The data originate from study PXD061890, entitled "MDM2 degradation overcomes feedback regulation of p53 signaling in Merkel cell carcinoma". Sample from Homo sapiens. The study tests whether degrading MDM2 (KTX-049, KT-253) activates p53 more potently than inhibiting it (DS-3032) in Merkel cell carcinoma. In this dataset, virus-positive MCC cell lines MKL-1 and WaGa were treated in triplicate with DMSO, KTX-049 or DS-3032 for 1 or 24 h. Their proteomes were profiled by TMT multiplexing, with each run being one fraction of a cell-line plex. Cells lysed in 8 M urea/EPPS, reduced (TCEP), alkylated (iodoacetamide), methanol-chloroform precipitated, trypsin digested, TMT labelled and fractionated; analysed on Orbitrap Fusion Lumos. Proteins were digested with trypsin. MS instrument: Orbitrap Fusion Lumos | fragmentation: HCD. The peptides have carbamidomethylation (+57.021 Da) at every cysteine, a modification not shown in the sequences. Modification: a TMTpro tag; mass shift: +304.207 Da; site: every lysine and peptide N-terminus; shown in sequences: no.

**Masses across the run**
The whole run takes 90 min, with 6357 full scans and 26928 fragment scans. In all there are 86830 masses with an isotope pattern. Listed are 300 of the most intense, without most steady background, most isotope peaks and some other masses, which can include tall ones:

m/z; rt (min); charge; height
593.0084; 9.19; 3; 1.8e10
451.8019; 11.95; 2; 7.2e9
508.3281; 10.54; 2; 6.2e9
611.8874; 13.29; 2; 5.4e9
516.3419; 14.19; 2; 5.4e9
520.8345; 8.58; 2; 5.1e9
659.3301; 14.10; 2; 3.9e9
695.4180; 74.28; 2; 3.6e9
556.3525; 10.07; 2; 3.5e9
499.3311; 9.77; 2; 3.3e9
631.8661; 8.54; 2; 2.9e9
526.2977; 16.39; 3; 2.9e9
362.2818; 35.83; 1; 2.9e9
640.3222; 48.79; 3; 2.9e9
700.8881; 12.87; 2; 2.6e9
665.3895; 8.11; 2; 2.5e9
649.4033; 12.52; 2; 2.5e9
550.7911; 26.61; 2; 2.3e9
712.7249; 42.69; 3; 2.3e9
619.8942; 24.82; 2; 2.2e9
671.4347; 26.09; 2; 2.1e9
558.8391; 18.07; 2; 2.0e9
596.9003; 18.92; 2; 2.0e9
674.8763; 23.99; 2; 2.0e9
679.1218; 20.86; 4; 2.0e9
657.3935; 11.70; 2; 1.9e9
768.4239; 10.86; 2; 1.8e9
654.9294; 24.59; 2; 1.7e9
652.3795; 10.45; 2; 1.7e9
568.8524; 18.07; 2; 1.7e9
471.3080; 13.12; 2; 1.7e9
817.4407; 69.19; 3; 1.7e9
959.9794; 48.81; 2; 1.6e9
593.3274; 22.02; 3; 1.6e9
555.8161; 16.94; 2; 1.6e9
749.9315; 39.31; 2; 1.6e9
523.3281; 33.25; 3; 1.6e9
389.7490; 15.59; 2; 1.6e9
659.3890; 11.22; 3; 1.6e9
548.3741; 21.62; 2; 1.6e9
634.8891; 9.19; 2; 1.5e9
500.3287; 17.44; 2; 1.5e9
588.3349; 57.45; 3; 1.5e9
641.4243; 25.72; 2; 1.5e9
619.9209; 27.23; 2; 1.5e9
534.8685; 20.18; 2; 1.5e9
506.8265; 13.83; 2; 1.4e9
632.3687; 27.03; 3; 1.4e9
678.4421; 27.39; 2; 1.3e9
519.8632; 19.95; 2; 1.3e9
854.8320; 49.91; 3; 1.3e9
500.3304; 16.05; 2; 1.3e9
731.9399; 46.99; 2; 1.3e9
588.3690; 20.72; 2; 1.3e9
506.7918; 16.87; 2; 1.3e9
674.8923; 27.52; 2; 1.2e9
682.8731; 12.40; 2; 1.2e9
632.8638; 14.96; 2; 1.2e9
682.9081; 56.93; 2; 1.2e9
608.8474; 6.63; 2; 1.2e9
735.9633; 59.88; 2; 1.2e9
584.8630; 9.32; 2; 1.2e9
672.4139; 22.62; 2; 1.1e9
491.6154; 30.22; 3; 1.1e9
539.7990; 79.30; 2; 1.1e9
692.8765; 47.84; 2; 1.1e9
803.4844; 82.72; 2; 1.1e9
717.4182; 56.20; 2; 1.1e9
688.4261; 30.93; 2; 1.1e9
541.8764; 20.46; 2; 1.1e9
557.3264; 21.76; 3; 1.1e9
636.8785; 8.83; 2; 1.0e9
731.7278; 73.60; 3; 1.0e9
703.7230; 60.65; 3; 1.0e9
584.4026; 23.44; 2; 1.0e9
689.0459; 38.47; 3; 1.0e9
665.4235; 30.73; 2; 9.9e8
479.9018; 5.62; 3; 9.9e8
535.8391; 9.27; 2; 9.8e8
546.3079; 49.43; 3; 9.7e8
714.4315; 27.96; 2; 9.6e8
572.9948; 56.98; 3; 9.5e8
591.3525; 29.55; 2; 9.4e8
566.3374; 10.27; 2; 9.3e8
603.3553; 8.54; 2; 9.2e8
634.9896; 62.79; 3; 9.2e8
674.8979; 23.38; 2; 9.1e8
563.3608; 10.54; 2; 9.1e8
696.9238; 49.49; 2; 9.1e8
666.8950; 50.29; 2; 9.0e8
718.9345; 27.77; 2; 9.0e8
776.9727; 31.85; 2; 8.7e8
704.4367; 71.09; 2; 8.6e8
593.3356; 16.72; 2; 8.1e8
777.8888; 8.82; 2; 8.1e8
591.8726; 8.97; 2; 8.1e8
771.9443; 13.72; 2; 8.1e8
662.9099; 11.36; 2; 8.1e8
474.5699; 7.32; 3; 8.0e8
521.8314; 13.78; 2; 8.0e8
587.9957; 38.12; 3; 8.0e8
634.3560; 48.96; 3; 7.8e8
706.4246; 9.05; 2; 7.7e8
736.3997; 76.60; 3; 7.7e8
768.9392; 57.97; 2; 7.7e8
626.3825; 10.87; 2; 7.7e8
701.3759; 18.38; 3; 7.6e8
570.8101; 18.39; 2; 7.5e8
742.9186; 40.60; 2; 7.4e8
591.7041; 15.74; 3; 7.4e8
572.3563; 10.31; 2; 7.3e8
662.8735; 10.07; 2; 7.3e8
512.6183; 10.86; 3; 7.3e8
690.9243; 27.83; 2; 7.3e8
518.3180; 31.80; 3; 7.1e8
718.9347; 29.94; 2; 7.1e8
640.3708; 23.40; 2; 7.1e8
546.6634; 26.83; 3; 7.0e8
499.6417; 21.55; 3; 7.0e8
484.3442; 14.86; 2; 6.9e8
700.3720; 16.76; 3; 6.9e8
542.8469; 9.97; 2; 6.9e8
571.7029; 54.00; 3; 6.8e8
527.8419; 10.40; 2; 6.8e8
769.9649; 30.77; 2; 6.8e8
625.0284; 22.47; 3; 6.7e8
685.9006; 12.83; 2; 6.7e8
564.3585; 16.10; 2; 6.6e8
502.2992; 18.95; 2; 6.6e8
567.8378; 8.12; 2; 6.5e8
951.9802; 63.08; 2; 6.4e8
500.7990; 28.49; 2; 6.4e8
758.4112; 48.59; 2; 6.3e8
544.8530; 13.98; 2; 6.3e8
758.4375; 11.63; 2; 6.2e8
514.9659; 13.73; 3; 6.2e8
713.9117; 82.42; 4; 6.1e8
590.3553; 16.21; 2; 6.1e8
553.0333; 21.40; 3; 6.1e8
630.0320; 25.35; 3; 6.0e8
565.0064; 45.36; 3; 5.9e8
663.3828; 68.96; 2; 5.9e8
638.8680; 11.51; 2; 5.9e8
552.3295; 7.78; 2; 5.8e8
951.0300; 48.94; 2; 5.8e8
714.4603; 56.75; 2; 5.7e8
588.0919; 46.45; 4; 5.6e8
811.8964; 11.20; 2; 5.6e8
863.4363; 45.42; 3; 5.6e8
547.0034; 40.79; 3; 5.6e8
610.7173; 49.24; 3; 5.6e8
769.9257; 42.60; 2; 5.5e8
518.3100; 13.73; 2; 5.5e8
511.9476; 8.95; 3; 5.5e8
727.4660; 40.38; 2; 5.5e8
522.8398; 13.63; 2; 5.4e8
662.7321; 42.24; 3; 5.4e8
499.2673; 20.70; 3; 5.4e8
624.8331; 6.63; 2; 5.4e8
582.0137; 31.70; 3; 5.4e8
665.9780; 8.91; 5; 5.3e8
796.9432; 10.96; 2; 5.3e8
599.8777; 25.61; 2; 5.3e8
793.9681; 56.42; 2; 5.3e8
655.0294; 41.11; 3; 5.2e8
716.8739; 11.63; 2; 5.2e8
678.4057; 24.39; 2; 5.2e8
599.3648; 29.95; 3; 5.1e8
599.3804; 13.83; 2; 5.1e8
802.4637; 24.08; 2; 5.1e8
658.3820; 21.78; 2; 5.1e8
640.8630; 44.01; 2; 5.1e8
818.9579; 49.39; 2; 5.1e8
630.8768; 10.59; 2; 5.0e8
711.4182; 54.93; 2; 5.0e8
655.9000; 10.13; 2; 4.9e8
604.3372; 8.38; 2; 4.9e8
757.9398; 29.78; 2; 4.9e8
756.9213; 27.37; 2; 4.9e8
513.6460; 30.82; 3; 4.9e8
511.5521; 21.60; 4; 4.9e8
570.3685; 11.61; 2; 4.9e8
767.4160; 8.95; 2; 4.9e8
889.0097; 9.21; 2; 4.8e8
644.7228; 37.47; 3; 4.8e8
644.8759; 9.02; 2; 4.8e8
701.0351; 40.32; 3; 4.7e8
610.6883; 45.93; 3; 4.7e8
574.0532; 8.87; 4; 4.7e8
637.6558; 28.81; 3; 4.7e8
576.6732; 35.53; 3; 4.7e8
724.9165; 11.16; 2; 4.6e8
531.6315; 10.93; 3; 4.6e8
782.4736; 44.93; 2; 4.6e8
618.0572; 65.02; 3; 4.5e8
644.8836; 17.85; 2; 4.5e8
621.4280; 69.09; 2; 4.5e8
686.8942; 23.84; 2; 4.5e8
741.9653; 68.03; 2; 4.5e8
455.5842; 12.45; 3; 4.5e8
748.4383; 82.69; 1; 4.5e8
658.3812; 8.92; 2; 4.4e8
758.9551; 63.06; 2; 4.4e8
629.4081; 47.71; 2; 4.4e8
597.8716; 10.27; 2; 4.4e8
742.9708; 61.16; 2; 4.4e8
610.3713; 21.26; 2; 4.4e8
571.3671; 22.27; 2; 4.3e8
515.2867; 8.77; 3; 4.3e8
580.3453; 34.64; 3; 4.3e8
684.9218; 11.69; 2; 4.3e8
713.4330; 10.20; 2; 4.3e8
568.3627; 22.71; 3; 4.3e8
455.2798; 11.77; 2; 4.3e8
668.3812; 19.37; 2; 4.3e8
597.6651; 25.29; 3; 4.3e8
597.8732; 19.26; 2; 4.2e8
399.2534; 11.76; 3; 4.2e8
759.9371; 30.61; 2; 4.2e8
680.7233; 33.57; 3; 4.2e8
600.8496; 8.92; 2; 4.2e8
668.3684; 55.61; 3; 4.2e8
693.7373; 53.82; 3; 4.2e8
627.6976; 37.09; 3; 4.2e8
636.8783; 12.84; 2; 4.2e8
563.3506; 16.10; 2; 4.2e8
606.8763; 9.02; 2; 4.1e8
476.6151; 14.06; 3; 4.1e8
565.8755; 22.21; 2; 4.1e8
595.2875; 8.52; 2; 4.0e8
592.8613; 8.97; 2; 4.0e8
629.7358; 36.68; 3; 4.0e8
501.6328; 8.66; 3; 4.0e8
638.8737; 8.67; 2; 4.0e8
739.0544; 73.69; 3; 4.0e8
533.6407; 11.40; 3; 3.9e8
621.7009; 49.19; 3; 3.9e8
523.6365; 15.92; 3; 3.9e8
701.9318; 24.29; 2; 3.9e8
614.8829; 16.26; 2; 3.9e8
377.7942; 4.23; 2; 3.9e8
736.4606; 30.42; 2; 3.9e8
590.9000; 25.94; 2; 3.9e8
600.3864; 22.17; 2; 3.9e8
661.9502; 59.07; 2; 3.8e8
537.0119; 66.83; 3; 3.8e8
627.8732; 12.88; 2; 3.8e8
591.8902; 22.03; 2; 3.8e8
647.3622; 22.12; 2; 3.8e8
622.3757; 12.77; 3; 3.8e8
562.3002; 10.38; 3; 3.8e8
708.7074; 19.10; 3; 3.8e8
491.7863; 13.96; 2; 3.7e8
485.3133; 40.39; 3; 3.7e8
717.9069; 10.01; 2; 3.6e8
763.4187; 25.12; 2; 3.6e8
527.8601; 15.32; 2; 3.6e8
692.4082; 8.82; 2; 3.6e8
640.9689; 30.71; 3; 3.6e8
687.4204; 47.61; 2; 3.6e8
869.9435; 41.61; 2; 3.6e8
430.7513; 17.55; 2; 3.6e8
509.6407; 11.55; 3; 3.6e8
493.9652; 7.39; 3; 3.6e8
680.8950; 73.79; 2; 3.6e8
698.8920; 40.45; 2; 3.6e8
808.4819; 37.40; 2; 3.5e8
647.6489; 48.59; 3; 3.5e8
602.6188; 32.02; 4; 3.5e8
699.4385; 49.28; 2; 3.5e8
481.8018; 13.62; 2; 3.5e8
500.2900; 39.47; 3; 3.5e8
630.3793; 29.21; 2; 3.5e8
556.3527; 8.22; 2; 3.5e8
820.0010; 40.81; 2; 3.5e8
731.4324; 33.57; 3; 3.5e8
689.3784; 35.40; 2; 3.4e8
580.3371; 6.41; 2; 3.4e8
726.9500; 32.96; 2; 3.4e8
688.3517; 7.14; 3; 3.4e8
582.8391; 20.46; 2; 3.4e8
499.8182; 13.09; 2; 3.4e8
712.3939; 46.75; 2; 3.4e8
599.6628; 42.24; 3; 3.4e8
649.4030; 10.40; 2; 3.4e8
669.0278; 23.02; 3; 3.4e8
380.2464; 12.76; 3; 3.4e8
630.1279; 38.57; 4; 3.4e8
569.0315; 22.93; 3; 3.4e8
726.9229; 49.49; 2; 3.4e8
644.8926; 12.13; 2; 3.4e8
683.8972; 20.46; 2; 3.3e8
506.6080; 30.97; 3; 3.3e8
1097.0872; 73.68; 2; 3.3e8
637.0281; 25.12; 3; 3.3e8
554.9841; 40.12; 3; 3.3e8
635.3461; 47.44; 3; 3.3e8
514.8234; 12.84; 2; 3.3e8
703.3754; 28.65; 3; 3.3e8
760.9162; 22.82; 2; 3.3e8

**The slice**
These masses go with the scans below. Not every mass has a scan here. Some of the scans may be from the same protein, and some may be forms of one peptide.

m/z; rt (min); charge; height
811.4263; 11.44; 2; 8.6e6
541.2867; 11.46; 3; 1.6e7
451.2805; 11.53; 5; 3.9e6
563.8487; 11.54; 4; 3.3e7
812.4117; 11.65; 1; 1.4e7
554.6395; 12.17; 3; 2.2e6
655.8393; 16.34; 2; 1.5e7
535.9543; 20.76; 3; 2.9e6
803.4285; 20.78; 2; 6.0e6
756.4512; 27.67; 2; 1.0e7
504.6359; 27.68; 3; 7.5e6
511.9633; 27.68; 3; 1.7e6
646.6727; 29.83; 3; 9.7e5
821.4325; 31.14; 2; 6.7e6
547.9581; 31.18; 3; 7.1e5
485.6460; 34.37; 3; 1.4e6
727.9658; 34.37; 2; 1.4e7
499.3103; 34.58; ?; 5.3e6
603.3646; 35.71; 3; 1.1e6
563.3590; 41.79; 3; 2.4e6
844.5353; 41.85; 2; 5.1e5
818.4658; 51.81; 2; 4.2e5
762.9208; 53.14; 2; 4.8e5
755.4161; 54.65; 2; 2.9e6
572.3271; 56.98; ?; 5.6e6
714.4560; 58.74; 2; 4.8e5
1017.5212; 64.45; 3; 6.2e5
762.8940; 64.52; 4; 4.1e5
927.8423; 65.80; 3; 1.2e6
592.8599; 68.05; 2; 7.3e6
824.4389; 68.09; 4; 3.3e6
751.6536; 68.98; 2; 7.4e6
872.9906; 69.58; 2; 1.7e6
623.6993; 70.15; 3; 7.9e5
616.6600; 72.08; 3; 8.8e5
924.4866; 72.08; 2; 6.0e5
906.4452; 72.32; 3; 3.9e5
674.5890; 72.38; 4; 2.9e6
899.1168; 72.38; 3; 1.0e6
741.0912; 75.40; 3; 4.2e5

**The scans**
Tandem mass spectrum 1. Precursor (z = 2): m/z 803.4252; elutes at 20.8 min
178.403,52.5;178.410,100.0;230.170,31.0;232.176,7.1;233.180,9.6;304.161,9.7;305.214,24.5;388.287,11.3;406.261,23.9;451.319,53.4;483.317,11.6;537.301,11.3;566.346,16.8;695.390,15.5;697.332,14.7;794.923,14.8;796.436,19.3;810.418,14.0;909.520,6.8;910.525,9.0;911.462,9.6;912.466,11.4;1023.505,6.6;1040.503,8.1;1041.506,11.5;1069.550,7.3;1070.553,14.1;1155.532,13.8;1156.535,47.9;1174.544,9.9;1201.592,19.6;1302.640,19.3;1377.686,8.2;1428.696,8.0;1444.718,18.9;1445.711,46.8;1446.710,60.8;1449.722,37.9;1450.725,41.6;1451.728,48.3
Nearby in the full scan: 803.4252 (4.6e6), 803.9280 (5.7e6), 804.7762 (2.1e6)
Assignments: whole tag (305.21) | b1 (406.26) | y1 (451.32) | b2 (537.30) | y2 (566.35) | y3 (695.39) | b3 (697.33) | y4 (796.44) | b4 (810.42) | y5 (909.52) | b5 (911.46) | b6 (1040.50) | y6 (1069.55) | b7 (1155.53)
Top candidate: TMCLTEDK
Reliability: 99%
From: Zinc finger C3HC-type protein 1 (ZC3HC1, Q86WB0)

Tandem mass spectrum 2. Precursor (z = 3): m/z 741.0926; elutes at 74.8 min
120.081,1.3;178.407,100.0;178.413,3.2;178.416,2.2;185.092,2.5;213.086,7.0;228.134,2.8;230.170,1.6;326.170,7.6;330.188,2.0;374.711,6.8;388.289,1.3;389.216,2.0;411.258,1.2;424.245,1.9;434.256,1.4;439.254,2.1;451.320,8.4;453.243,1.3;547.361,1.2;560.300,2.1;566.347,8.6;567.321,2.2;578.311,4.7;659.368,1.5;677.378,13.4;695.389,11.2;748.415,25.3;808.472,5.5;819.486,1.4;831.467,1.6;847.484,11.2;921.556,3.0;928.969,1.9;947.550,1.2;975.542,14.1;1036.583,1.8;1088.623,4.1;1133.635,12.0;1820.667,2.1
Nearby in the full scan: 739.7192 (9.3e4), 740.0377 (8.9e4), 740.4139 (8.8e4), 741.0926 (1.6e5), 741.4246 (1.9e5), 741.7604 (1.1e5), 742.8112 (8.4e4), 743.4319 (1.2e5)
Assignments: internal PD-CO (185.09) | internal PD (213.09) | internal VQ (228.13) | internal IPD (326.17) | b1 (434.26) | internal IPDL (439.25) | y1 (451.32) | b3-H2O (560.30) | y2 (566.35) | y7²⁺ (567.32) | b3 (578.31) | b4-H2O (659.37) | b4 (677.38) | y3 (695.39) | b5 (748.42) | y4 (808.47) | a6 (819.49) | b6 (847.48) | y5 (921.56) | a7 (947.55) | b7 (975.54) | y6 (1036.58) | b8 (1088.62) | y7 (1133.64)
Top candidate: EGSVAVQIPDLLEDK
Reliability: 99%
From: Isoform 4 of Microtubule-associated protein 4 (MAP4, P27816-4)

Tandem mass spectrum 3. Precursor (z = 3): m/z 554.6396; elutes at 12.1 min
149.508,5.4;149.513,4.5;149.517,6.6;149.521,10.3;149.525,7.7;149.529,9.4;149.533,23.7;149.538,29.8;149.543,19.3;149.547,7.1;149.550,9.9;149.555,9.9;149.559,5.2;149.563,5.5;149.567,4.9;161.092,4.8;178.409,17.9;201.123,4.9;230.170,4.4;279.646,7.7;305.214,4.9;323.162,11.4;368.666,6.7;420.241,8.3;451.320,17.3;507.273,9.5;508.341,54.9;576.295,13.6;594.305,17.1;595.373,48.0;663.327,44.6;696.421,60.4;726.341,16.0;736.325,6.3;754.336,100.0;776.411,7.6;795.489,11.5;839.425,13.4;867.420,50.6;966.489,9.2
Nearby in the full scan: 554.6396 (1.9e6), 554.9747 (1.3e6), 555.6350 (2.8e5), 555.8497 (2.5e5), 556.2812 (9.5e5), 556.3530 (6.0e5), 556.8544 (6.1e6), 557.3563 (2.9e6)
Assignments: internal VT (201.12) | whole tag (305.21) | b1 (420.24) | y1 (451.32) | b2 (507.27) | y2 (508.34) | b3-H2O (576.30) | b3 (594.31) | y3 (595.37) | y4 (696.42) | a4 (726.34) | b4-H2O (736.33) | b4 (754.34) | y5 (795.49) | a5 (839.43) | b5 (867.42) | b6 (966.49)
Top candidate: DSSCIVTSGK
Reliability: 99%
From: Echinoderm microtubule-associated protein-like 3 (EML3, Q32P44)

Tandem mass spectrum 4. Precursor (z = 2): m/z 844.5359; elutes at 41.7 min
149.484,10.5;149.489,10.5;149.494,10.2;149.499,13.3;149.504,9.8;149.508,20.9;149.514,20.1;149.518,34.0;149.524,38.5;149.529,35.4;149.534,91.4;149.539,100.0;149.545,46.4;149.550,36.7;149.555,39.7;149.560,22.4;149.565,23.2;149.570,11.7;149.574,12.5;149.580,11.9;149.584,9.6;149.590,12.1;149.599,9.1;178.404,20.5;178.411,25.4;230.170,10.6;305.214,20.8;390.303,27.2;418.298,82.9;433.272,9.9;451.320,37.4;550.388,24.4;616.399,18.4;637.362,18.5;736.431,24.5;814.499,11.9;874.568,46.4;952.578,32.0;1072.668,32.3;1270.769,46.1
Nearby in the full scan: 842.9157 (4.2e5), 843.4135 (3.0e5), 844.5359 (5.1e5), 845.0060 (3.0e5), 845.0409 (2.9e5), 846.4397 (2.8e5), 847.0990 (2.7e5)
Assignments: whole tag (305.21) | a1 (390.30) | b1 (418.30) | y1 (451.32) | y2 (550.39) | b3 (616.40) | b5 (814.50) | y5 (874.57) | y7 (1072.67) | y9 (1270.77)
Top candidate: LPTPTPQVVK
Reliability: 99%
From: Isoform 4 of Microtubule-associated protein 4 (MAP4, P27816-4)

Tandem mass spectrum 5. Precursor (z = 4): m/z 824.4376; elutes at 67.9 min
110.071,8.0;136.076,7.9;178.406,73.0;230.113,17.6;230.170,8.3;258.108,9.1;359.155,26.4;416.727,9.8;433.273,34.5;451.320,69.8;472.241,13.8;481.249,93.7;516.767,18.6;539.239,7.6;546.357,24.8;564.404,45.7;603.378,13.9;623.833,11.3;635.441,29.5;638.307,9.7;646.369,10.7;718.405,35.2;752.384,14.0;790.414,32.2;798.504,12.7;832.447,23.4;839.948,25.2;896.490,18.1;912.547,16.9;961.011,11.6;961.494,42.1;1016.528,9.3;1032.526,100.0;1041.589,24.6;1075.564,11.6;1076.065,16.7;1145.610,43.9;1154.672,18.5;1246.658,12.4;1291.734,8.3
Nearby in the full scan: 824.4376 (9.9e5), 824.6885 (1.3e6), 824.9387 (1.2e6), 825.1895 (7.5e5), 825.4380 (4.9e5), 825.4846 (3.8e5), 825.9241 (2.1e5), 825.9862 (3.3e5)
Assignments: imm. H (110.07) | imm. Y (136.08) | internal TQ (230.11) | internal QE (258.11) | internal TQE (359.16) | b1 (433.27) | y1 (451.32) | internal ITQE (472.24) | b2 (546.36) | y2 (564.40) | b3 (603.38) | y3 (635.44) | y8²⁺ (646.37) | b4 (718.41) | y11²⁺ (790.41) | y4 (798.50) | b5 (832.45) | y12²⁺ (839.95) | y13²⁺ (896.49) | y5 (912.55) | y14²⁺ (961.01) | b6 (961.49) | y15-NH3²⁺ (1016.53) | b7 (1032.53) | y6 (1041.59) | y16²⁺ (1075.56) | y16²⁺ M+1 (1076.07) | b8 (1145.61) | y7 (1154.67) | b9 (1246.66) | y8 (1291.73)
Top candidate: QLGDNEAITQEIVGCAHLENYALK
Reliability: 99%
From: Vacuolar protein sorting-associated protein VTA1 homolog (VTA1, Q9NP79)

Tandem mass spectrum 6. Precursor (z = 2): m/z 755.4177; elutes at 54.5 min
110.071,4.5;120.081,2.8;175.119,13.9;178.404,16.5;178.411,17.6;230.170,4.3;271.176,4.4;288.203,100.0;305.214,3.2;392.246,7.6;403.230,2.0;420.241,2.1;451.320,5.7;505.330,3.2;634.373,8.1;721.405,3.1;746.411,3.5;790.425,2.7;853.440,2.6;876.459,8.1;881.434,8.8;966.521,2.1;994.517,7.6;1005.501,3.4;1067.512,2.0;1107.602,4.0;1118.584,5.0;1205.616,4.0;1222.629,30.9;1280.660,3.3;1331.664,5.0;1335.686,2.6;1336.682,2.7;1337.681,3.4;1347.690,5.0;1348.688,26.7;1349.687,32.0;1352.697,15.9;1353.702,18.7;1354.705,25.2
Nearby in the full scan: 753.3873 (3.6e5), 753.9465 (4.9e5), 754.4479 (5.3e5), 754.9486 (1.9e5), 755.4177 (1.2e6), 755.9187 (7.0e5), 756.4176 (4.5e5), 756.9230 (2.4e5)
Assignments: y1 (175.12) | y2-NH3 (271.18) | y2 (288.20) | whole tag (305.21) | b1 (392.25) | y3 (403.23) | b2 (505.33) | b3 (634.37) | b4 (721.41) | prec-H2O²⁺ (746.41) | a5 (853.44) | y7 (876.46) | b5 (881.43) | a6 (966.52) | b6 (994.52) | y8 (1005.50) | b7 (1107.60) | y9 (1118.58) | b8 (1222.63)
Top candidate: SLESCLLDLR
Reliability: 99%
From: Protein FAM83H (FAM83H, Q6ZRV2)

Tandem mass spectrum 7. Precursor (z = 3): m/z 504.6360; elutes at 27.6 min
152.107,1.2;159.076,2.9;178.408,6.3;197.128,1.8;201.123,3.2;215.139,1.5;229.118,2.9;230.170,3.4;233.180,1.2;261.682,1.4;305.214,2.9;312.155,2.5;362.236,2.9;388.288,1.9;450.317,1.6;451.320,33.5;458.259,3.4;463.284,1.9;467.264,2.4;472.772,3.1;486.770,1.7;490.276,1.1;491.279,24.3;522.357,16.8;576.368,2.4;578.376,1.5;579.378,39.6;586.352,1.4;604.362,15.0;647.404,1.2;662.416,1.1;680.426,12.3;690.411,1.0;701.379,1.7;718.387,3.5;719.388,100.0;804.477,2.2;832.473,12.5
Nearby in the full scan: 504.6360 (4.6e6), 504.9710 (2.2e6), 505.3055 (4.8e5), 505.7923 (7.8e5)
Assignments: internal TG (159.08) | internal LT-H2O (197.13) | internal LD-CO (201.12) | internal LT (215.14) | internal LD (229.12) | y2²⁺ (261.68) | whole tag (305.21) | b1 (362.24) | y1 (451.32) | a2 (463.28) | b2 (491.28) | y2 (522.36) | a3 (576.37) | y3 (579.38) | b3-H2O (586.35) | b3 (604.36) | y4-H2O (662.42) | y4 (680.43) | b4-H2O (701.38) | b4 (719.39) | a5 (804.48) | b5 (832.47)
Top candidate: GELDLTGAK
Reliability: 99%
From: General transcription factor IIF subunit 2 (GTF2F2, P13984)

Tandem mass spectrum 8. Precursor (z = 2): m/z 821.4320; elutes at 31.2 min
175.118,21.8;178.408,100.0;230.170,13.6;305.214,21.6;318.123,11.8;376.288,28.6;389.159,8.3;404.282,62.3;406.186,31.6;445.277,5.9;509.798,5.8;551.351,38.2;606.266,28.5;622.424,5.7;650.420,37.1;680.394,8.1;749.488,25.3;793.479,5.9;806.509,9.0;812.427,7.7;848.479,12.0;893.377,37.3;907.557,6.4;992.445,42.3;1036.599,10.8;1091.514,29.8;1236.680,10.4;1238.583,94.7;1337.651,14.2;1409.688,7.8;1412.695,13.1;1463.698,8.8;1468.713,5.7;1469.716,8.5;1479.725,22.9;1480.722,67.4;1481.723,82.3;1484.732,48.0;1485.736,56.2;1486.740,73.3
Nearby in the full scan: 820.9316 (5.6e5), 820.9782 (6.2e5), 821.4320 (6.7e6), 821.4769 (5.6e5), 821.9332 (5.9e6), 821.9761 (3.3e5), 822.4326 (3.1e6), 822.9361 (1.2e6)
Assignments: y1 (175.12) | whole tag (305.21) | y2-NH3 (318.12) | a1 (376.29) | y3-NH3 (389.16) | b1 (404.28) | y3 (406.19) | b2 (551.35) | y5 (606.27) | a3 (622.42) | b3 (650.42) | b4 (749.49) | b5 (806.51) | prec-H2O²⁺ (812.43) | y8 (893.38) | b6 (907.56) | y9 (992.45) | b7 (1036.60) | y10 (1091.51) | b9 (1236.68) | y11 (1238.58)
Top candidate: VFVVGTEAEACR
Reliability: 99%
From: Splicing factor, arginine/serine-rich 19 (SCAF1, Q9H7N4)

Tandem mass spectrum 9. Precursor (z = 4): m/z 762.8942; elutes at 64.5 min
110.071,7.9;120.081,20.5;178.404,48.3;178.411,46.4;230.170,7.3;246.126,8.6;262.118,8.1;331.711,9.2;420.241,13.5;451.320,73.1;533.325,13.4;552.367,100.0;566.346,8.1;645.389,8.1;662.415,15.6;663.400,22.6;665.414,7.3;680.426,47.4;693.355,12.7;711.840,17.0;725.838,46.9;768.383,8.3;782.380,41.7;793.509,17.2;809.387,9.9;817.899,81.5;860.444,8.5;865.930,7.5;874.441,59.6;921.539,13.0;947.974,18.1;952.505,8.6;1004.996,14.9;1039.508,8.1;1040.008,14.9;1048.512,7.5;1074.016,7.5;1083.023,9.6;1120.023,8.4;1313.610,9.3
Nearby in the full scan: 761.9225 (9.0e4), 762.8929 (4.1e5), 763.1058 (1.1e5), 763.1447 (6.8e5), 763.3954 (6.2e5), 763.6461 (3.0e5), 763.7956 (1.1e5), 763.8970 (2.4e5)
Assignments: imm. H (110.07) | imm. F (120.08) | internal FN (262.12) | y3-H2O²⁺ (331.71) | b1 (420.24) | y1 (451.32) | b2 (533.33) | y2 (552.37) | y3-H2O (662.42) | y3-NH3 (663.40) | y3 (680.43) | b3 (693.36) | b11²⁺ (725.84) | b12²⁺ (782.38) | y4 (793.51) | b13-NH3²⁺ (809.39) | b13²⁺ (817.90) | b14-NH3²⁺ (865.93) | b14²⁺ (874.44) | b15²⁺ (947.97) | b16²⁺ (1005.00) | b17-H2O²⁺ (1039.51) | b17-NH3²⁺ (1040.01) | b17²⁺ (1048.51) | b18-NH3²⁺ (1120.02) | b10 (1313.61)
Top candidate: DLCSTNGGFGHLAIFNSCLQTK
Reliability: 99%
From: E3 ubiquitin-protein ligase listerin (LTN1, O94822)

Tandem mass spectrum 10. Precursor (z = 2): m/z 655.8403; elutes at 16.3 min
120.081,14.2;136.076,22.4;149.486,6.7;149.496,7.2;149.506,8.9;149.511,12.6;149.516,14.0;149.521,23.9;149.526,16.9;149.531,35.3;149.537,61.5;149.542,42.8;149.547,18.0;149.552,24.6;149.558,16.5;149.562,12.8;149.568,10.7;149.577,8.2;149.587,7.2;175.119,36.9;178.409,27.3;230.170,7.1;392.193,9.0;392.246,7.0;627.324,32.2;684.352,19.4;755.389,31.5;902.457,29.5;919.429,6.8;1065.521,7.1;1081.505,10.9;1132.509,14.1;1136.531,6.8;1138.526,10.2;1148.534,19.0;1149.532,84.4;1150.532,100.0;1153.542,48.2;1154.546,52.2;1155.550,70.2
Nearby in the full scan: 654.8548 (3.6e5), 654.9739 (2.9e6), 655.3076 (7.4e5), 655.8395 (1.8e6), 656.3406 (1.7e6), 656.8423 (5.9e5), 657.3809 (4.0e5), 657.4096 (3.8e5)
Assignments: imm. F (120.08) | imm. Y (136.08) | y1 (175.12) | y3-NH3 (392.19) | b1 (392.25) | y5 (627.32) | b3 (684.35) | b4 (755.39) | b5 (902.46) | y7 (919.43) | b6 (1065.52)
Top candidate: SYEAFYAR
Reliability: 99%
From: Protein TANC1 (TANC1, Q9C0D5)

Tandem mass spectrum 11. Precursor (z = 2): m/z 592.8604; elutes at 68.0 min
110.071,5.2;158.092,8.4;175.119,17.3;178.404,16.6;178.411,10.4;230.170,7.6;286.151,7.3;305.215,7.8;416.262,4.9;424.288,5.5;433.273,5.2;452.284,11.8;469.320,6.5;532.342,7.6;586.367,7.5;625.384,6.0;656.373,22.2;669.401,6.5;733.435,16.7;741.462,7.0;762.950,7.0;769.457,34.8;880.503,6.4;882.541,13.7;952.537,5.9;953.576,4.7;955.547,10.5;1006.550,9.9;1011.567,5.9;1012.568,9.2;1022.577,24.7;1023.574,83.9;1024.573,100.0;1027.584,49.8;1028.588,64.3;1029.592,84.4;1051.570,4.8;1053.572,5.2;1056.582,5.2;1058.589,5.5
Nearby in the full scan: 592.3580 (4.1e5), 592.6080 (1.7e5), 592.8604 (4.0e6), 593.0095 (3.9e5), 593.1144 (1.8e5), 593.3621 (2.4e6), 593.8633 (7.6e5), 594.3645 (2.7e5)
Assignments: y1-NH3 (158.09) | y1 (175.12) | y3-NH3 (286.15) | whole tag (305.22) | y4 (416.26) | a1 (424.29) | b1 (452.28) | y6 (586.37) | b3 (656.37) | y7 (733.44) | a4 (741.46) | b4 (769.46) | b5 (882.54) | b6 (953.58)
Top candidate: FFGLLAGR
Reliability: 99%
From: Pre-mRNA-splicing factor CWC22 homolog (CWC22, Q9HCG8)

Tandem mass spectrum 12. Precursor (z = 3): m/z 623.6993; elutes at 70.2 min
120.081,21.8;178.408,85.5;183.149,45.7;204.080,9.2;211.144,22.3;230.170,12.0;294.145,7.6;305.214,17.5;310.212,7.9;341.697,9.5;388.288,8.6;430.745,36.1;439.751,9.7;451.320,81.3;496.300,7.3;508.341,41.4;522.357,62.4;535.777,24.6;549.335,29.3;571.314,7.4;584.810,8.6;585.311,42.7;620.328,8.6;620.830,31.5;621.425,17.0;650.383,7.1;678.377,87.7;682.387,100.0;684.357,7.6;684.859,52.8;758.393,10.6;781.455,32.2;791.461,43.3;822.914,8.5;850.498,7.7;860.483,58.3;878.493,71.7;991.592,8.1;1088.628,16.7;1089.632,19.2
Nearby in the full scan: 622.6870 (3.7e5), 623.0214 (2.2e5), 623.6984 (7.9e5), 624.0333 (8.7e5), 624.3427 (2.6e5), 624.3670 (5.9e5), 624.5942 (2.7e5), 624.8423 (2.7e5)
Assignments: imm. F (120.08) | internal PL-CO (183.15) | internal PL (211.14) | whole tag (305.21) | internal PLV (310.21) | y3²⁺ (341.70) | y1 (451.32) | y6²⁺ (496.30) | y2 (522.36) | b2 (549.34) | a3 (650.38) | b3 (678.38) | y3 (682.39) | y4 (781.46) | b4 (791.46) | a5 (850.50) | b5-H2O (860.48) | b5 (878.49) | y6 (991.59) | b7 (1088.63) | b7 M+1 (1089.63)
Top candidate: PFELSPLVCAK
Reliability: 99%
From: Zinc finger C3HC-type protein 1 (ZC3HC1, Q86WB0)

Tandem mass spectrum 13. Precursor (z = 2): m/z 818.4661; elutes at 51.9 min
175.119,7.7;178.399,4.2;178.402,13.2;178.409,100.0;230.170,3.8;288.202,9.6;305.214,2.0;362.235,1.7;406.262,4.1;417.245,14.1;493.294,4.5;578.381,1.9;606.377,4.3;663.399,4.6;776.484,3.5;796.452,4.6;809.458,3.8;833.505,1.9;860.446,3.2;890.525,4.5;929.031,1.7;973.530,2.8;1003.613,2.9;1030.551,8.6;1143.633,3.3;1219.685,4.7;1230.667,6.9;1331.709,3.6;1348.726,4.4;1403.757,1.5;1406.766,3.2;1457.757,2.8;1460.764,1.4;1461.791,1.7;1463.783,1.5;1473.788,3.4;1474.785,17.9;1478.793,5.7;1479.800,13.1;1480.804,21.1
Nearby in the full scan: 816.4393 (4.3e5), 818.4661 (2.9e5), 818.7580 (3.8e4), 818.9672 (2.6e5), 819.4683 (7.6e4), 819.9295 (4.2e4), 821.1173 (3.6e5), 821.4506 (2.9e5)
Assignments: y1 (175.12) | y2 (288.20) | whole tag (305.21) | b1 (406.26) | y3 (417.25) | b2 (493.29) | a3 (578.38) | b3 (606.38) | b4 (663.40) | b5 (776.48) | prec-H2O²⁺ (809.46) | b6 (833.51) | y8 (860.45) | b7 (890.53) | y9 (973.53) | b8 (1003.61) | y10 (1030.55) | y11 (1143.63) | b10 (1219.69) | y12 (1230.67) | b11 (1348.73)
Top candidate: TSIGLGGLTDELR
Reliability: 99%
From: Pre-mRNA-splicing factor CWC22 homolog (CWC22, Q9HCG8)

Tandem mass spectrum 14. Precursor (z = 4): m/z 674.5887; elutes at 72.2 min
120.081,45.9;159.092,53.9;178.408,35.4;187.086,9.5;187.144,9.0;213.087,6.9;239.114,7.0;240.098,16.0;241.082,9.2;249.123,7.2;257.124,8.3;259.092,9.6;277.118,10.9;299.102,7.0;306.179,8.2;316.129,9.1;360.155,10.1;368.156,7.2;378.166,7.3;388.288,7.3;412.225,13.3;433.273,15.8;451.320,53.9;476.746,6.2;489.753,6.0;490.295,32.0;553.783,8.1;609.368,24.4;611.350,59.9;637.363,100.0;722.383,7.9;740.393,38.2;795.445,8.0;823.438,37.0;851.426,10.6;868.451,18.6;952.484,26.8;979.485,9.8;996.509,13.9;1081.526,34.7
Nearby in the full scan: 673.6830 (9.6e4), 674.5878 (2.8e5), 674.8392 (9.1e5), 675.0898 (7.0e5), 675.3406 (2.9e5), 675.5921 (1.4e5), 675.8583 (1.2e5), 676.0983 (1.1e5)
Assignments: imm. F (120.08) | imm. W (159.09) | internal EE-H2O (241.08) | internal EF-CO (249.12) | internal QQ (257.12) | internal EE (259.09) | internal EF (277.12) | y2²⁺ (306.18) | internal WE (316.13) | internal FET-H2O (360.16) | internal FET (378.17) | b1 (433.27) | y1 (451.32) | y5-H2O²⁺ (489.75) | b2 (490.30) | y6-H2O²⁺ (553.78) | a3 (609.37) | y2 (611.35) | b3 (637.36) | y3-H2O (722.38) | y3 (740.39) | a4 (795.45) | b4 (823.44) | y4-NH3 (851.43) | y4 (868.45) | b5 (952.48) | y5-NH3 (979.49) | y5 (996.51) | b6 (1081.53)
Top candidate: QGFWEEFETLQQQECK
Reliability: 99%
From: Tyrosine-protein phosphatase non-receptor type 11 (PTPN11, Q06124)

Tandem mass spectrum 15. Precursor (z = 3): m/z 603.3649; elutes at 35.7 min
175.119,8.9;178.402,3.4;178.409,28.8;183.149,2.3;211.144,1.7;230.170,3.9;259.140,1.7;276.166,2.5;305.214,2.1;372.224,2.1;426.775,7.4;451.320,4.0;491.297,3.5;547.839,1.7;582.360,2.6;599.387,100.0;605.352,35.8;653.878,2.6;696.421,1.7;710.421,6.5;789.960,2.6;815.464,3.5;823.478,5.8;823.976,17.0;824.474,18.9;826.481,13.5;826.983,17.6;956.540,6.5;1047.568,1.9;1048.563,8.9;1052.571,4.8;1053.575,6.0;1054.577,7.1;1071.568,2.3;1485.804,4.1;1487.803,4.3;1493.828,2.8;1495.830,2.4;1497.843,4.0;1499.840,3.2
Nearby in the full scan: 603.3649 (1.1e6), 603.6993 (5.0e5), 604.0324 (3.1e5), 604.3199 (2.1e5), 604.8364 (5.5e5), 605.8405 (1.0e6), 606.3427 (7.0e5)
Assignments: y1 (175.12) | internal PL-CO (183.15) | internal PL (211.14) | y2-NH3 (259.14) | y2 (276.17) | whole tag (305.21) | y3-NH3 (372.22) | b2²⁺ (426.78) | b3²⁺ (491.30) | b4²⁺ (547.84) | y5-NH3 (582.36) | y5 (599.39) | b5²⁺ (605.35) | b6²⁺ (653.88) | b7²⁺ (710.42) | y8 (956.54) | y9 (1071.57)
Top candidate: KDELDPLLTR
Reliability: 99%
From: Pre-mRNA-splicing factor CWC22 homolog (CWC22, Q9HCG8)

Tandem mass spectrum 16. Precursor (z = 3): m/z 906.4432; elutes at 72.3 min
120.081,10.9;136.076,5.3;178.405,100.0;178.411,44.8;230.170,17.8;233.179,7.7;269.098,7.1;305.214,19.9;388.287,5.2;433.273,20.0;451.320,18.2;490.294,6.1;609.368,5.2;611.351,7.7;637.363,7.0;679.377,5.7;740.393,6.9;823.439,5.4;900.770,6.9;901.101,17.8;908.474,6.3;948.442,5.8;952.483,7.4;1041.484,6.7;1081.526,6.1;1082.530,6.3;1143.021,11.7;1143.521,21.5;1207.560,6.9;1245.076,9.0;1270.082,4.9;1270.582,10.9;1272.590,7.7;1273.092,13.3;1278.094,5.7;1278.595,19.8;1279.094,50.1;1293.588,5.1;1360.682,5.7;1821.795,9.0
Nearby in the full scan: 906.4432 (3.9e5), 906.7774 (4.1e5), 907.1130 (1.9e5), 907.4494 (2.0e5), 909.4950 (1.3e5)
Compared with scan 14, the neutral mass is about 21.98 Da heavier. Shared peaks include that scan's b1, b2, b3, b4, b5, b6, y1 and y2.
Assignments: imm. F (120.08) | whole tag (305.21) | b1 (433.27) | y1 (451.32) | b2 (490.29) | a3 (609.37) | y2 (611.35) | b3 (637.36) | b4 (823.44) | prec-NH3³⁺ (900.77) | prec-NH3³⁺ M+1 (901.10) | b5 (952.48) | b6 (1081.53) | b6 M+1 (1082.53) | y15²⁺ (1143.02) | y15²⁺ M+1 (1143.52) | y8 (1360.68)
Top candidate: QGFWEEFETLQQQECK plus a sodium ion in place of a proton (+21.982 Da), site not determined
Reliability: 90%
From: Tyrosine-protein phosphatase non-receptor type 11 (PTPN11, Q06124)

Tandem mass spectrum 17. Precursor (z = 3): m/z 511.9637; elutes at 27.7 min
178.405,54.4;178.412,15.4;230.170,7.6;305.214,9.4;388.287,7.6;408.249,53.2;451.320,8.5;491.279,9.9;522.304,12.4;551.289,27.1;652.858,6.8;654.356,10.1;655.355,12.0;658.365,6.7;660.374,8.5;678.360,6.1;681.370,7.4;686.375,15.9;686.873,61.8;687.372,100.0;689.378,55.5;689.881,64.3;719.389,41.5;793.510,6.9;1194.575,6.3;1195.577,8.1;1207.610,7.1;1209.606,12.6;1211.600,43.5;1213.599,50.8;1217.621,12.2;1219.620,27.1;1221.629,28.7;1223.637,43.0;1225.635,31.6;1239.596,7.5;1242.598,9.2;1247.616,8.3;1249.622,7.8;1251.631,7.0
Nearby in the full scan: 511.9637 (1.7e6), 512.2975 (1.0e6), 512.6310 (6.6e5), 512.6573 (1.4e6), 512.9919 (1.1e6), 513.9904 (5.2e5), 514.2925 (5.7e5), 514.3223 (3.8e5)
Assignments: no ion series assigned
Top candidate: none found

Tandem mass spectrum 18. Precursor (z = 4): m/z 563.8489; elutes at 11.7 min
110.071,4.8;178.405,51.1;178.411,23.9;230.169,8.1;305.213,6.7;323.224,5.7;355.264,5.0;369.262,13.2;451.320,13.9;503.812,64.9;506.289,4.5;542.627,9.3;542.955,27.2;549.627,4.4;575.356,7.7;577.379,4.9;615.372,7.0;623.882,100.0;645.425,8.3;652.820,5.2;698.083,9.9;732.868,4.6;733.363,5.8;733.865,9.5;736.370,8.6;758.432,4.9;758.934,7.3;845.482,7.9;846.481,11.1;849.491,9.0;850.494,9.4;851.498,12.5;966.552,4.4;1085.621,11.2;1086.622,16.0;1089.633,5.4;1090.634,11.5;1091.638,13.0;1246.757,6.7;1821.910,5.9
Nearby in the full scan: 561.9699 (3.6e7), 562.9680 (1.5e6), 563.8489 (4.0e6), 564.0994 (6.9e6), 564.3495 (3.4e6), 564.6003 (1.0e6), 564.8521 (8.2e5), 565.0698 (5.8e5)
Assignments: whole tag (305.21) | b1²⁺ (369.26) | y1 (451.32) | b4²⁺ (503.81) | y8²⁺ (575.36) | y9-NH3²⁺ (615.37) | y9²⁺ (623.88) | y3 (645.43) | y12²⁺ (758.43) | y12²⁺ M+1 (758.93) | y9 (1246.76)
Top candidate: KPGDPPGPPRPPK
Reliability: 90%
From: Splicing factor, arginine/serine-rich 19 (SCAF1, Q9H7N4)

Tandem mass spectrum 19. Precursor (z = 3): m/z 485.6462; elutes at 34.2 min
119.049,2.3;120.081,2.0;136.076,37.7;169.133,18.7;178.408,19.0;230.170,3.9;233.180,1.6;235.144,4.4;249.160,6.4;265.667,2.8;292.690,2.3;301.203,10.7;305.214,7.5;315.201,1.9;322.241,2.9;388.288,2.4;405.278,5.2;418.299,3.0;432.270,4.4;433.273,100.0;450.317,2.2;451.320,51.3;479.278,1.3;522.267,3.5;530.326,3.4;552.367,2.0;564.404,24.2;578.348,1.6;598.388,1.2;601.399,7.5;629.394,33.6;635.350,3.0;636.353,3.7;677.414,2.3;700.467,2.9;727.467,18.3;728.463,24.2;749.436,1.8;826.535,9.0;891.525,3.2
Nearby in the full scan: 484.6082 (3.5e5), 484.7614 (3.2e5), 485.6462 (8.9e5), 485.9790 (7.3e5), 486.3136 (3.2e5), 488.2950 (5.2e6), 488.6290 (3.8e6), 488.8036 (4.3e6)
Assignments: imm. Y (136.08) | whole tag (305.21) | a1 (405.28) | b1 (433.27) | y1 (451.32) | b2 (530.33) | y2 (564.40) | a3 (601.40) | b3 (629.39) | a4 (700.47) | y3 (727.47) | b4 (728.46) | y4 (826.54) | b5 (891.53)
Top candidate: QPVVYLK
Reliability: 99%
From: General transcription factor IIF subunit 2 (GTF2F2, P13984)

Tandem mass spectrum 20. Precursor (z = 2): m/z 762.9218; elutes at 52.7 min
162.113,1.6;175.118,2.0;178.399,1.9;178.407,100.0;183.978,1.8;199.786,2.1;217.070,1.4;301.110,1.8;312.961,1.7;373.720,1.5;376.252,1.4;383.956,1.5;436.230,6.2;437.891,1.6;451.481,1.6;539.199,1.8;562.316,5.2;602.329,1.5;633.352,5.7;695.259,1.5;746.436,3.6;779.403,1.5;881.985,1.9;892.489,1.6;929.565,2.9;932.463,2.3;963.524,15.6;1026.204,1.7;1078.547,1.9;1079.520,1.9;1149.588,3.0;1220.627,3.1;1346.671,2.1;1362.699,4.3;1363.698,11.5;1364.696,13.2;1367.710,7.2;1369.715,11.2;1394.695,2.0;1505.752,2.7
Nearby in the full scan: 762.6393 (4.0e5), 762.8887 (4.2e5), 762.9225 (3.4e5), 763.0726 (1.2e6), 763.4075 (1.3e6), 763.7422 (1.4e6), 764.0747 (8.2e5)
Assignments: y1 (175.12) | b1 (376.25) | y4 (436.23) | b3 (562.32) | b4 (633.35) | b5 (746.44) | y7 (779.40) | y8 (892.49) | y9 (963.52) | y10 (1078.55) | y11 (1149.59)
Top candidate: AADAILTEFGGR
Reliability: 99%
From: 3'-5' exoribonuclease HELZ2 (HELZ2, Q9BYK8)

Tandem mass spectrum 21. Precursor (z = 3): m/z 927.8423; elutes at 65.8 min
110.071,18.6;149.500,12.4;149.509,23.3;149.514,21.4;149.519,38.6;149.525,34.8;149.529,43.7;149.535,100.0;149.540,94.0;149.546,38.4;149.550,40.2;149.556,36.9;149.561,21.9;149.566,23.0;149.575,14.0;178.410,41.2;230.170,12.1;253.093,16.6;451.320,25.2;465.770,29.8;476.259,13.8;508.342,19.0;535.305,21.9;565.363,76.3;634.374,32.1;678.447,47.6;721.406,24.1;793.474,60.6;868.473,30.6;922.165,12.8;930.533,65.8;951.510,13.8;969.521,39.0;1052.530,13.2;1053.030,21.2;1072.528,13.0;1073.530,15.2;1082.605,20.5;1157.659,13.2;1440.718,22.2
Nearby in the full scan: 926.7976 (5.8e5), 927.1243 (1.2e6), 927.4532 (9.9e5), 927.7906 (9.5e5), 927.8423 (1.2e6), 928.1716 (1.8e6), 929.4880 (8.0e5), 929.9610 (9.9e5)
Assignments: imm. H (110.07) | internal HD (253.09) | y1 (451.32) | y6²⁺ (465.77) | y2 (508.34) | b2 (535.31) | y3 (565.36) | b3 (634.37) | y4 (678.45) | b4 (721.41) | y5 (793.47) | b5 (868.47) | prec-NH3³⁺ (922.17) | y6 (930.53) | b6-H2O (951.51) | b6 (969.52) | b16²⁺ (1052.53) | b16²⁺ M+1 (1053.03) | b7 (1082.61) | y8 (1157.66) | b10 (1440.72)
Top candidate: TEVSFTLNEDLANIHDIGGK
Reliability: 90%
From: General transcription factor IIF subunit 2 (GTF2F2, P13984)

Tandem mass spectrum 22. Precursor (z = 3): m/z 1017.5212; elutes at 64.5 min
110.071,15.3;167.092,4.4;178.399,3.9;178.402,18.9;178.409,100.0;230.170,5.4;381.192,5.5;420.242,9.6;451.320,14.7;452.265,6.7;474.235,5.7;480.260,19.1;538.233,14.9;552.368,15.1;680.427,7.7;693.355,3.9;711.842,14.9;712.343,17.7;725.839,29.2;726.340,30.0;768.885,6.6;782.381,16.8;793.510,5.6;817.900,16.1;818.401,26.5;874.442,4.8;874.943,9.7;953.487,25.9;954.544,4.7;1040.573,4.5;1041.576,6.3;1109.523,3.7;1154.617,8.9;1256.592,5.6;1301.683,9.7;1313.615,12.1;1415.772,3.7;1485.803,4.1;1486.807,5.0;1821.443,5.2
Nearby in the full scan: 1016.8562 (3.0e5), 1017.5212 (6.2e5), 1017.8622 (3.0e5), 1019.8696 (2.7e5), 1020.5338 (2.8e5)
Assignments: imm. H (110.07) | b1 (420.24) | y1 (451.32) | y2 (552.37) | y3 (680.43) | b3 (693.36) | b11²⁺ (725.84) | b11²⁺ M+1 (726.34) | b12²⁺ (782.38) | y4 (793.51) | b13²⁺ (817.90) | b13²⁺ M+1 (818.40) | b14²⁺ (874.44) | b14²⁺ M+1 (874.94) | y6 (1040.57) | y6 M+1 (1041.58) | b8 (1109.52) | y7 (1154.62) | b9 (1256.59) | y8 (1301.68) | b10 (1313.62) | y10 (1485.80) | y10 M+1 (1486.81)
Top candidate: DLCSTNGGFGHLAIFNSCLQTK selected as M+2
Reliability: 99%
From: E3 ubiquitin-protein ligase listerin (LTN1, O94822)

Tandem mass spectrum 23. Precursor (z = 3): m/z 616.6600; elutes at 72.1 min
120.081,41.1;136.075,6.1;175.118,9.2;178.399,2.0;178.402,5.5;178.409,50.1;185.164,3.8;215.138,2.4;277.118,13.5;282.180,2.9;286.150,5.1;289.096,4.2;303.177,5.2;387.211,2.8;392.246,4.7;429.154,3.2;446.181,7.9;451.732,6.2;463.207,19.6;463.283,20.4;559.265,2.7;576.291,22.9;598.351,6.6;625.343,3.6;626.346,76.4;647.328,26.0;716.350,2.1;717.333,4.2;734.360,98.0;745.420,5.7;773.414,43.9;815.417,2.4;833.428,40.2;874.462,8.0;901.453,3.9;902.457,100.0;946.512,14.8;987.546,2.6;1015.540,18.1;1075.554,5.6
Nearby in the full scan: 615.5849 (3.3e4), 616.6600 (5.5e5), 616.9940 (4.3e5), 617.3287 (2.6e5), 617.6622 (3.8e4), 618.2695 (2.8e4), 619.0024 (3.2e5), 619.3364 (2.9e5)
Assignments: imm. F (120.08) | imm. Y (136.08) | y1 (175.12) | internal FE (277.12) | y2-NH3 (286.15) | internal CQ (289.10) | y2 (303.18) | b1 (392.25) | y3-NH3 (446.18) | y3 (463.21) | b2 (463.28) | y4-NH3 (559.27) | y4 (576.29) | a3 (598.35) | b3 (626.35) | y5 (647.33) | y6-H2O (716.35) | y6-NH3 (717.33) | y6 (734.36) | a4 (745.42) | b4 (773.41) | y7-H2O (815.42) | y7 (833.43) | a5 (874.46) | b5 (902.46) | y8 (946.51) | a6 (987.55) | b6 (1015.54) | y9 (1075.55)
Top candidate: SAYFELVSALCQR
Reliability: 99%
From: E3 ubiquitin-protein ligase listerin (LTN1, O94822)

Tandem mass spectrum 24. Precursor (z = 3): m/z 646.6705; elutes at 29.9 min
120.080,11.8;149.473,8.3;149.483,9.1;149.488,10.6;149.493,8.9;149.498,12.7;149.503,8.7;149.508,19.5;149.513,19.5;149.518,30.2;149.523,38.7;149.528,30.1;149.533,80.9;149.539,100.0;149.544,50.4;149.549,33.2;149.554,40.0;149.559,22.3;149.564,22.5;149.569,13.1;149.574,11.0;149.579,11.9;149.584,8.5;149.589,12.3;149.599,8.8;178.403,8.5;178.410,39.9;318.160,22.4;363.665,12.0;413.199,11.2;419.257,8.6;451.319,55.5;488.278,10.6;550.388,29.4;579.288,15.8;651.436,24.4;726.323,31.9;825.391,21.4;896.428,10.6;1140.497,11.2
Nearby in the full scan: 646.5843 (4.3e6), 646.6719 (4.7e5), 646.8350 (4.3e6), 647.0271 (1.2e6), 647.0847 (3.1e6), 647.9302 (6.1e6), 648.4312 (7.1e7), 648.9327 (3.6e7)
Assignments: imm. F (120.08) | b1 (419.26) | y1 (451.32) | y2 (550.39) | b2 (579.29) | y3 (651.44) | b3 (726.32) | b4 (825.39) | b5 (896.43) | b7 (1140.50)
Top candidate: NCM[Oxidation]VAEDFTVK
Reliability: 99%
From: Insulin-like growth factor 1 receptor (IGF1R, P08069)

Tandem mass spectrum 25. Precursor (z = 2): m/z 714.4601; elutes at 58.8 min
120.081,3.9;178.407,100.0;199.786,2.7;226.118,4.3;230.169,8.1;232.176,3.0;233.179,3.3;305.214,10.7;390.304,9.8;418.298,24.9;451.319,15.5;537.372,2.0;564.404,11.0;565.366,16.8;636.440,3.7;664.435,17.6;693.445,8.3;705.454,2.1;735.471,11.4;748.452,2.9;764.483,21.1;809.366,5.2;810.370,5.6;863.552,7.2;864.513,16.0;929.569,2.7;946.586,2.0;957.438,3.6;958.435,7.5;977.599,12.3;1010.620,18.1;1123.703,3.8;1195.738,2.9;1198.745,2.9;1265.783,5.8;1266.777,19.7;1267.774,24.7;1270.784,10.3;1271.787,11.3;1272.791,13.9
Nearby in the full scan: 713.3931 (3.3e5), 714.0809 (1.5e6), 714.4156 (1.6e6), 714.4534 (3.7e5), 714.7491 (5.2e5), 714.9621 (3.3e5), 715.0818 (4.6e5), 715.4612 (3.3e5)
Assignments: imm. F (120.08) | whole tag (305.21) | a1 (390.30) | b1 (418.30) | y1 (451.32) | a2 (537.37) | y2 (564.40) | b2 (565.37) | a3 (636.44) | b3 (664.44) | y3 (693.45) | prec-H2O²⁺ (705.45) | b4 (735.47) | y4 (764.48) | y5 (863.55) | b5 (864.51) | b6 (977.60) | y6 (1010.62)
Top candidate: IFVAELK
Reliability: 99%
From: 3'-5' exoribonuclease HELZ2 (HELZ2, Q9BYK8)

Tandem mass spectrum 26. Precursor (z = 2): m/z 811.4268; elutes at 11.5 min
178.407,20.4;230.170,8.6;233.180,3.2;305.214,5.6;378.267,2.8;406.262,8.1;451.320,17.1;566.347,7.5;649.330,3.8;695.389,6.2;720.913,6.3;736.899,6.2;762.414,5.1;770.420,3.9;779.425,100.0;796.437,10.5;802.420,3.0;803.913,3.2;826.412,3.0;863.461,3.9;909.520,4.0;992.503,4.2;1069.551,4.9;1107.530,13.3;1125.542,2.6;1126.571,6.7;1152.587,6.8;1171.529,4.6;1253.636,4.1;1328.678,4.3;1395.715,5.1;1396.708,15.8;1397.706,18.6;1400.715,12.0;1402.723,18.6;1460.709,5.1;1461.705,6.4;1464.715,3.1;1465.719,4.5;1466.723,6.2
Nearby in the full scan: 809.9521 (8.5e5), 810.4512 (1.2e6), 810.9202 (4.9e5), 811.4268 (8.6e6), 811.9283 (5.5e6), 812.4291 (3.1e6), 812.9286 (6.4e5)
Against scan 1, this peptide measures about 16.00 Da heavier. Recurring here: that scan's b1, y1, y2, y3, y4, y5 and y6. Shifted by that mass: that scan's b4 to 826.41, b7 to 1171.53.
Assignments: whole tag (305.21) | a1 (378.27) | b1 (406.26) | y1 (451.32) | y2 (566.35) | b3-CH4SO (649.33) | y3 (695.39) | b4-CH4SO (762.41) | prec-CH4SO²⁺ (779.43) | y4 (796.44) | prec-H2O²⁺ (802.42) | b4 (826.41) | b5-CH4SO (863.46) | y5 (909.52) | b6-CH4SO (992.50) | y6 (1069.55) | b7-CH4SO (1107.53) | y7-CH4SO (1152.59) | b7 (1171.53)
Top candidate: TM[Oxidation]CLTEDK
Reliability: 99%
From: Zinc finger C3HC-type protein 1 (ZC3HC1, Q86WB0)

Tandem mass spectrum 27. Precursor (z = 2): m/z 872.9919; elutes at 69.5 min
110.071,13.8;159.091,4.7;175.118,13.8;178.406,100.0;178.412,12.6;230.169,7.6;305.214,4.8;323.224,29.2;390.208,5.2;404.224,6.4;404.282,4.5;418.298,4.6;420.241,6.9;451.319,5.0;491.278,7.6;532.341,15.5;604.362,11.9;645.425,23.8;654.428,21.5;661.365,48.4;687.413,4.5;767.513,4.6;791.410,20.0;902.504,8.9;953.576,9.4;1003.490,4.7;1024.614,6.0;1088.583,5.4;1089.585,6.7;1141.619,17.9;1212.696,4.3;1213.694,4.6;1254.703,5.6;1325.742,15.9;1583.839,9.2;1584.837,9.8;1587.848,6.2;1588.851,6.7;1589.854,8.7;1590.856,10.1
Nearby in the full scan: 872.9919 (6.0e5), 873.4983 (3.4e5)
Assignments: y1 (175.12) | whole tag (305.21) | y4 (390.21) | b1 (420.24) | b2 (491.28) | b3 (604.36) | y11 (1141.62) | y12 (1254.70) | y13 (1325.74)
Top candidate: DALPELLGLEAGSR
Reliability: 90%
From: Ribosome biogenesis protein SLX9 homolog (SLX9, Q9NSI2)

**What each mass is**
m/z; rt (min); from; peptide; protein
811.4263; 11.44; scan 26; TM[Oxidation]CLTEDK; ZC3HC1
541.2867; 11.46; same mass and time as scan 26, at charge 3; TM[Oxidation]CLTEDK; ZC3HC1
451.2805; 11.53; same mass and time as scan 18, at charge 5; KPGDPPGPPRPPK; SCAF1
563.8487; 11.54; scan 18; KPGDPPGPPRPPK; SCAF1
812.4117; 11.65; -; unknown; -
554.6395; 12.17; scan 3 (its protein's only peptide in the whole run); DSSCIVTSGK; EML3 (rests on one peptide)
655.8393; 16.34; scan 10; SYEAFYAR; TANC1
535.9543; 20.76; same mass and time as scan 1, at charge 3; TMCLTEDK; ZC3HC1
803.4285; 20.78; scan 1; TMCLTEDK; ZC3HC1
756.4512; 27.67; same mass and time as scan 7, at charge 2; GELDLTGAK; GTF2F2
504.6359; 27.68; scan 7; GELDLTGAK; GTF2F2
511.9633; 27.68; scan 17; unknown; -
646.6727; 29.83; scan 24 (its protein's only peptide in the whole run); NCM[Oxidation]VAEDFTVK; IGF1R (rests on one peptide)
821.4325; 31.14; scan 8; VFVVGTEAEACR; SCAF1
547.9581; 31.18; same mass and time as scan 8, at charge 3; VFVVGTEAEACR; SCAF1
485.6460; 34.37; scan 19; QPVVYLK; GTF2F2
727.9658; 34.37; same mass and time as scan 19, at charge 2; QPVVYLK; GTF2F2
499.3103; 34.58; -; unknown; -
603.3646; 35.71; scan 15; KDELDPLLTR; CWC22
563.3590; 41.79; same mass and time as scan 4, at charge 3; LPTPTPQVVK; MAP4
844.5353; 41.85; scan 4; LPTPTPQVVK; MAP4
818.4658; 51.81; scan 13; TSIGLGGLTDELR; CWC22
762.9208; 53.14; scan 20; AADAILTEFGGR; HELZ2
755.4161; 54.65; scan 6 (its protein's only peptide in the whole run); SLESCLLDLR; FAM83H (rests on one peptide)
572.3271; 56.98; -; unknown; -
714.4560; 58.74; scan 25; IFVAELK; HELZ2
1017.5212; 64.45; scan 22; DLCSTNGGFGHLAIFNSCLQTK selected as M+2; LTN1
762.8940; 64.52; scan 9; DLCSTNGGFGHLAIFNSCLQTK; LTN1
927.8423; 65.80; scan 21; TEVSFTLNEDLANIHDIGGK; GTF2F2
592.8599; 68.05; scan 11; FFGLLAGR; CWC22
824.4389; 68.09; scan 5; QLGDNEAITQEIVGCAHLENYALK; VTA1
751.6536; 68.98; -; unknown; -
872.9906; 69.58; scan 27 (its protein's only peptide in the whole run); DALPELLGLEAGSR; SLX9 (rests on one peptide)
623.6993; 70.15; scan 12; PFELSPLVCAK; ZC3HC1
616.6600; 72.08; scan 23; SAYFELVSALCQR; LTN1
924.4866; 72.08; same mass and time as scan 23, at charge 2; SAYFELVSALCQR; LTN1
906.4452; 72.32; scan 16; QGFWEEFETLQQQECK with a sodium ion in place of a proton (+21.982 Da); the site is not settled; PTPN11
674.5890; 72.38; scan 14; QGFWEEFETLQQQECK; PTPN11
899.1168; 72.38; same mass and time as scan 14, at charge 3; QGFWEEFETLQQQECK; PTPN11
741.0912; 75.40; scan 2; EGSVAVQIPDLLEDK; MAP4

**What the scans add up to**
- Scans 1, 12 and 26: 2 peptides of Zinc finger C3HC-type protein 1 (ZC3HC1, Q86WB0). These scans cover residues 94-104 and 206-213 of its 502 residues.
- Scans 2 and 4: 2 peptides of Isoform 4 of Microtubule-associated protein 4 (MAP4, P27816-4). These scans cover residues 50-59 and 222-236 of its 872 residues.
- Scans 7, 19 and 21: 3 peptides of General transcription factor IIF subunit 2 (GTF2F2, P13984). These scans cover residues 5-13, 52-71 and 208-214 of its 249 residues.
- Scans 8 and 18: 2 peptides of Splicing factor, arginine/serine-rich 19 (SCAF1, Q9H7N4). These scans cover residues 352-363 and 1283-1295 of its 1312 residues.
- Scans 9, 22 and 23: 2 peptides of E3 ubiquitin-protein ligase listerin (LTN1, O94822). These scans cover residues 273-285 and 1157-1178 of its 1766 residues.
- Scans 11, 13 and 15: 3 peptides of Pre-mRNA-splicing factor CWC22 homolog (CWC22, Q9HCG8). These scans cover residues 119-128, 506-513 and 632-644 of its 908 residues.
- Scans 20 and 25: 2 peptides of 3'-5' exoribonuclease HELZ2 (HELZ2, Q9BYK8). These scans cover residues 148-159 and 1473-1479 of its 2896 residues.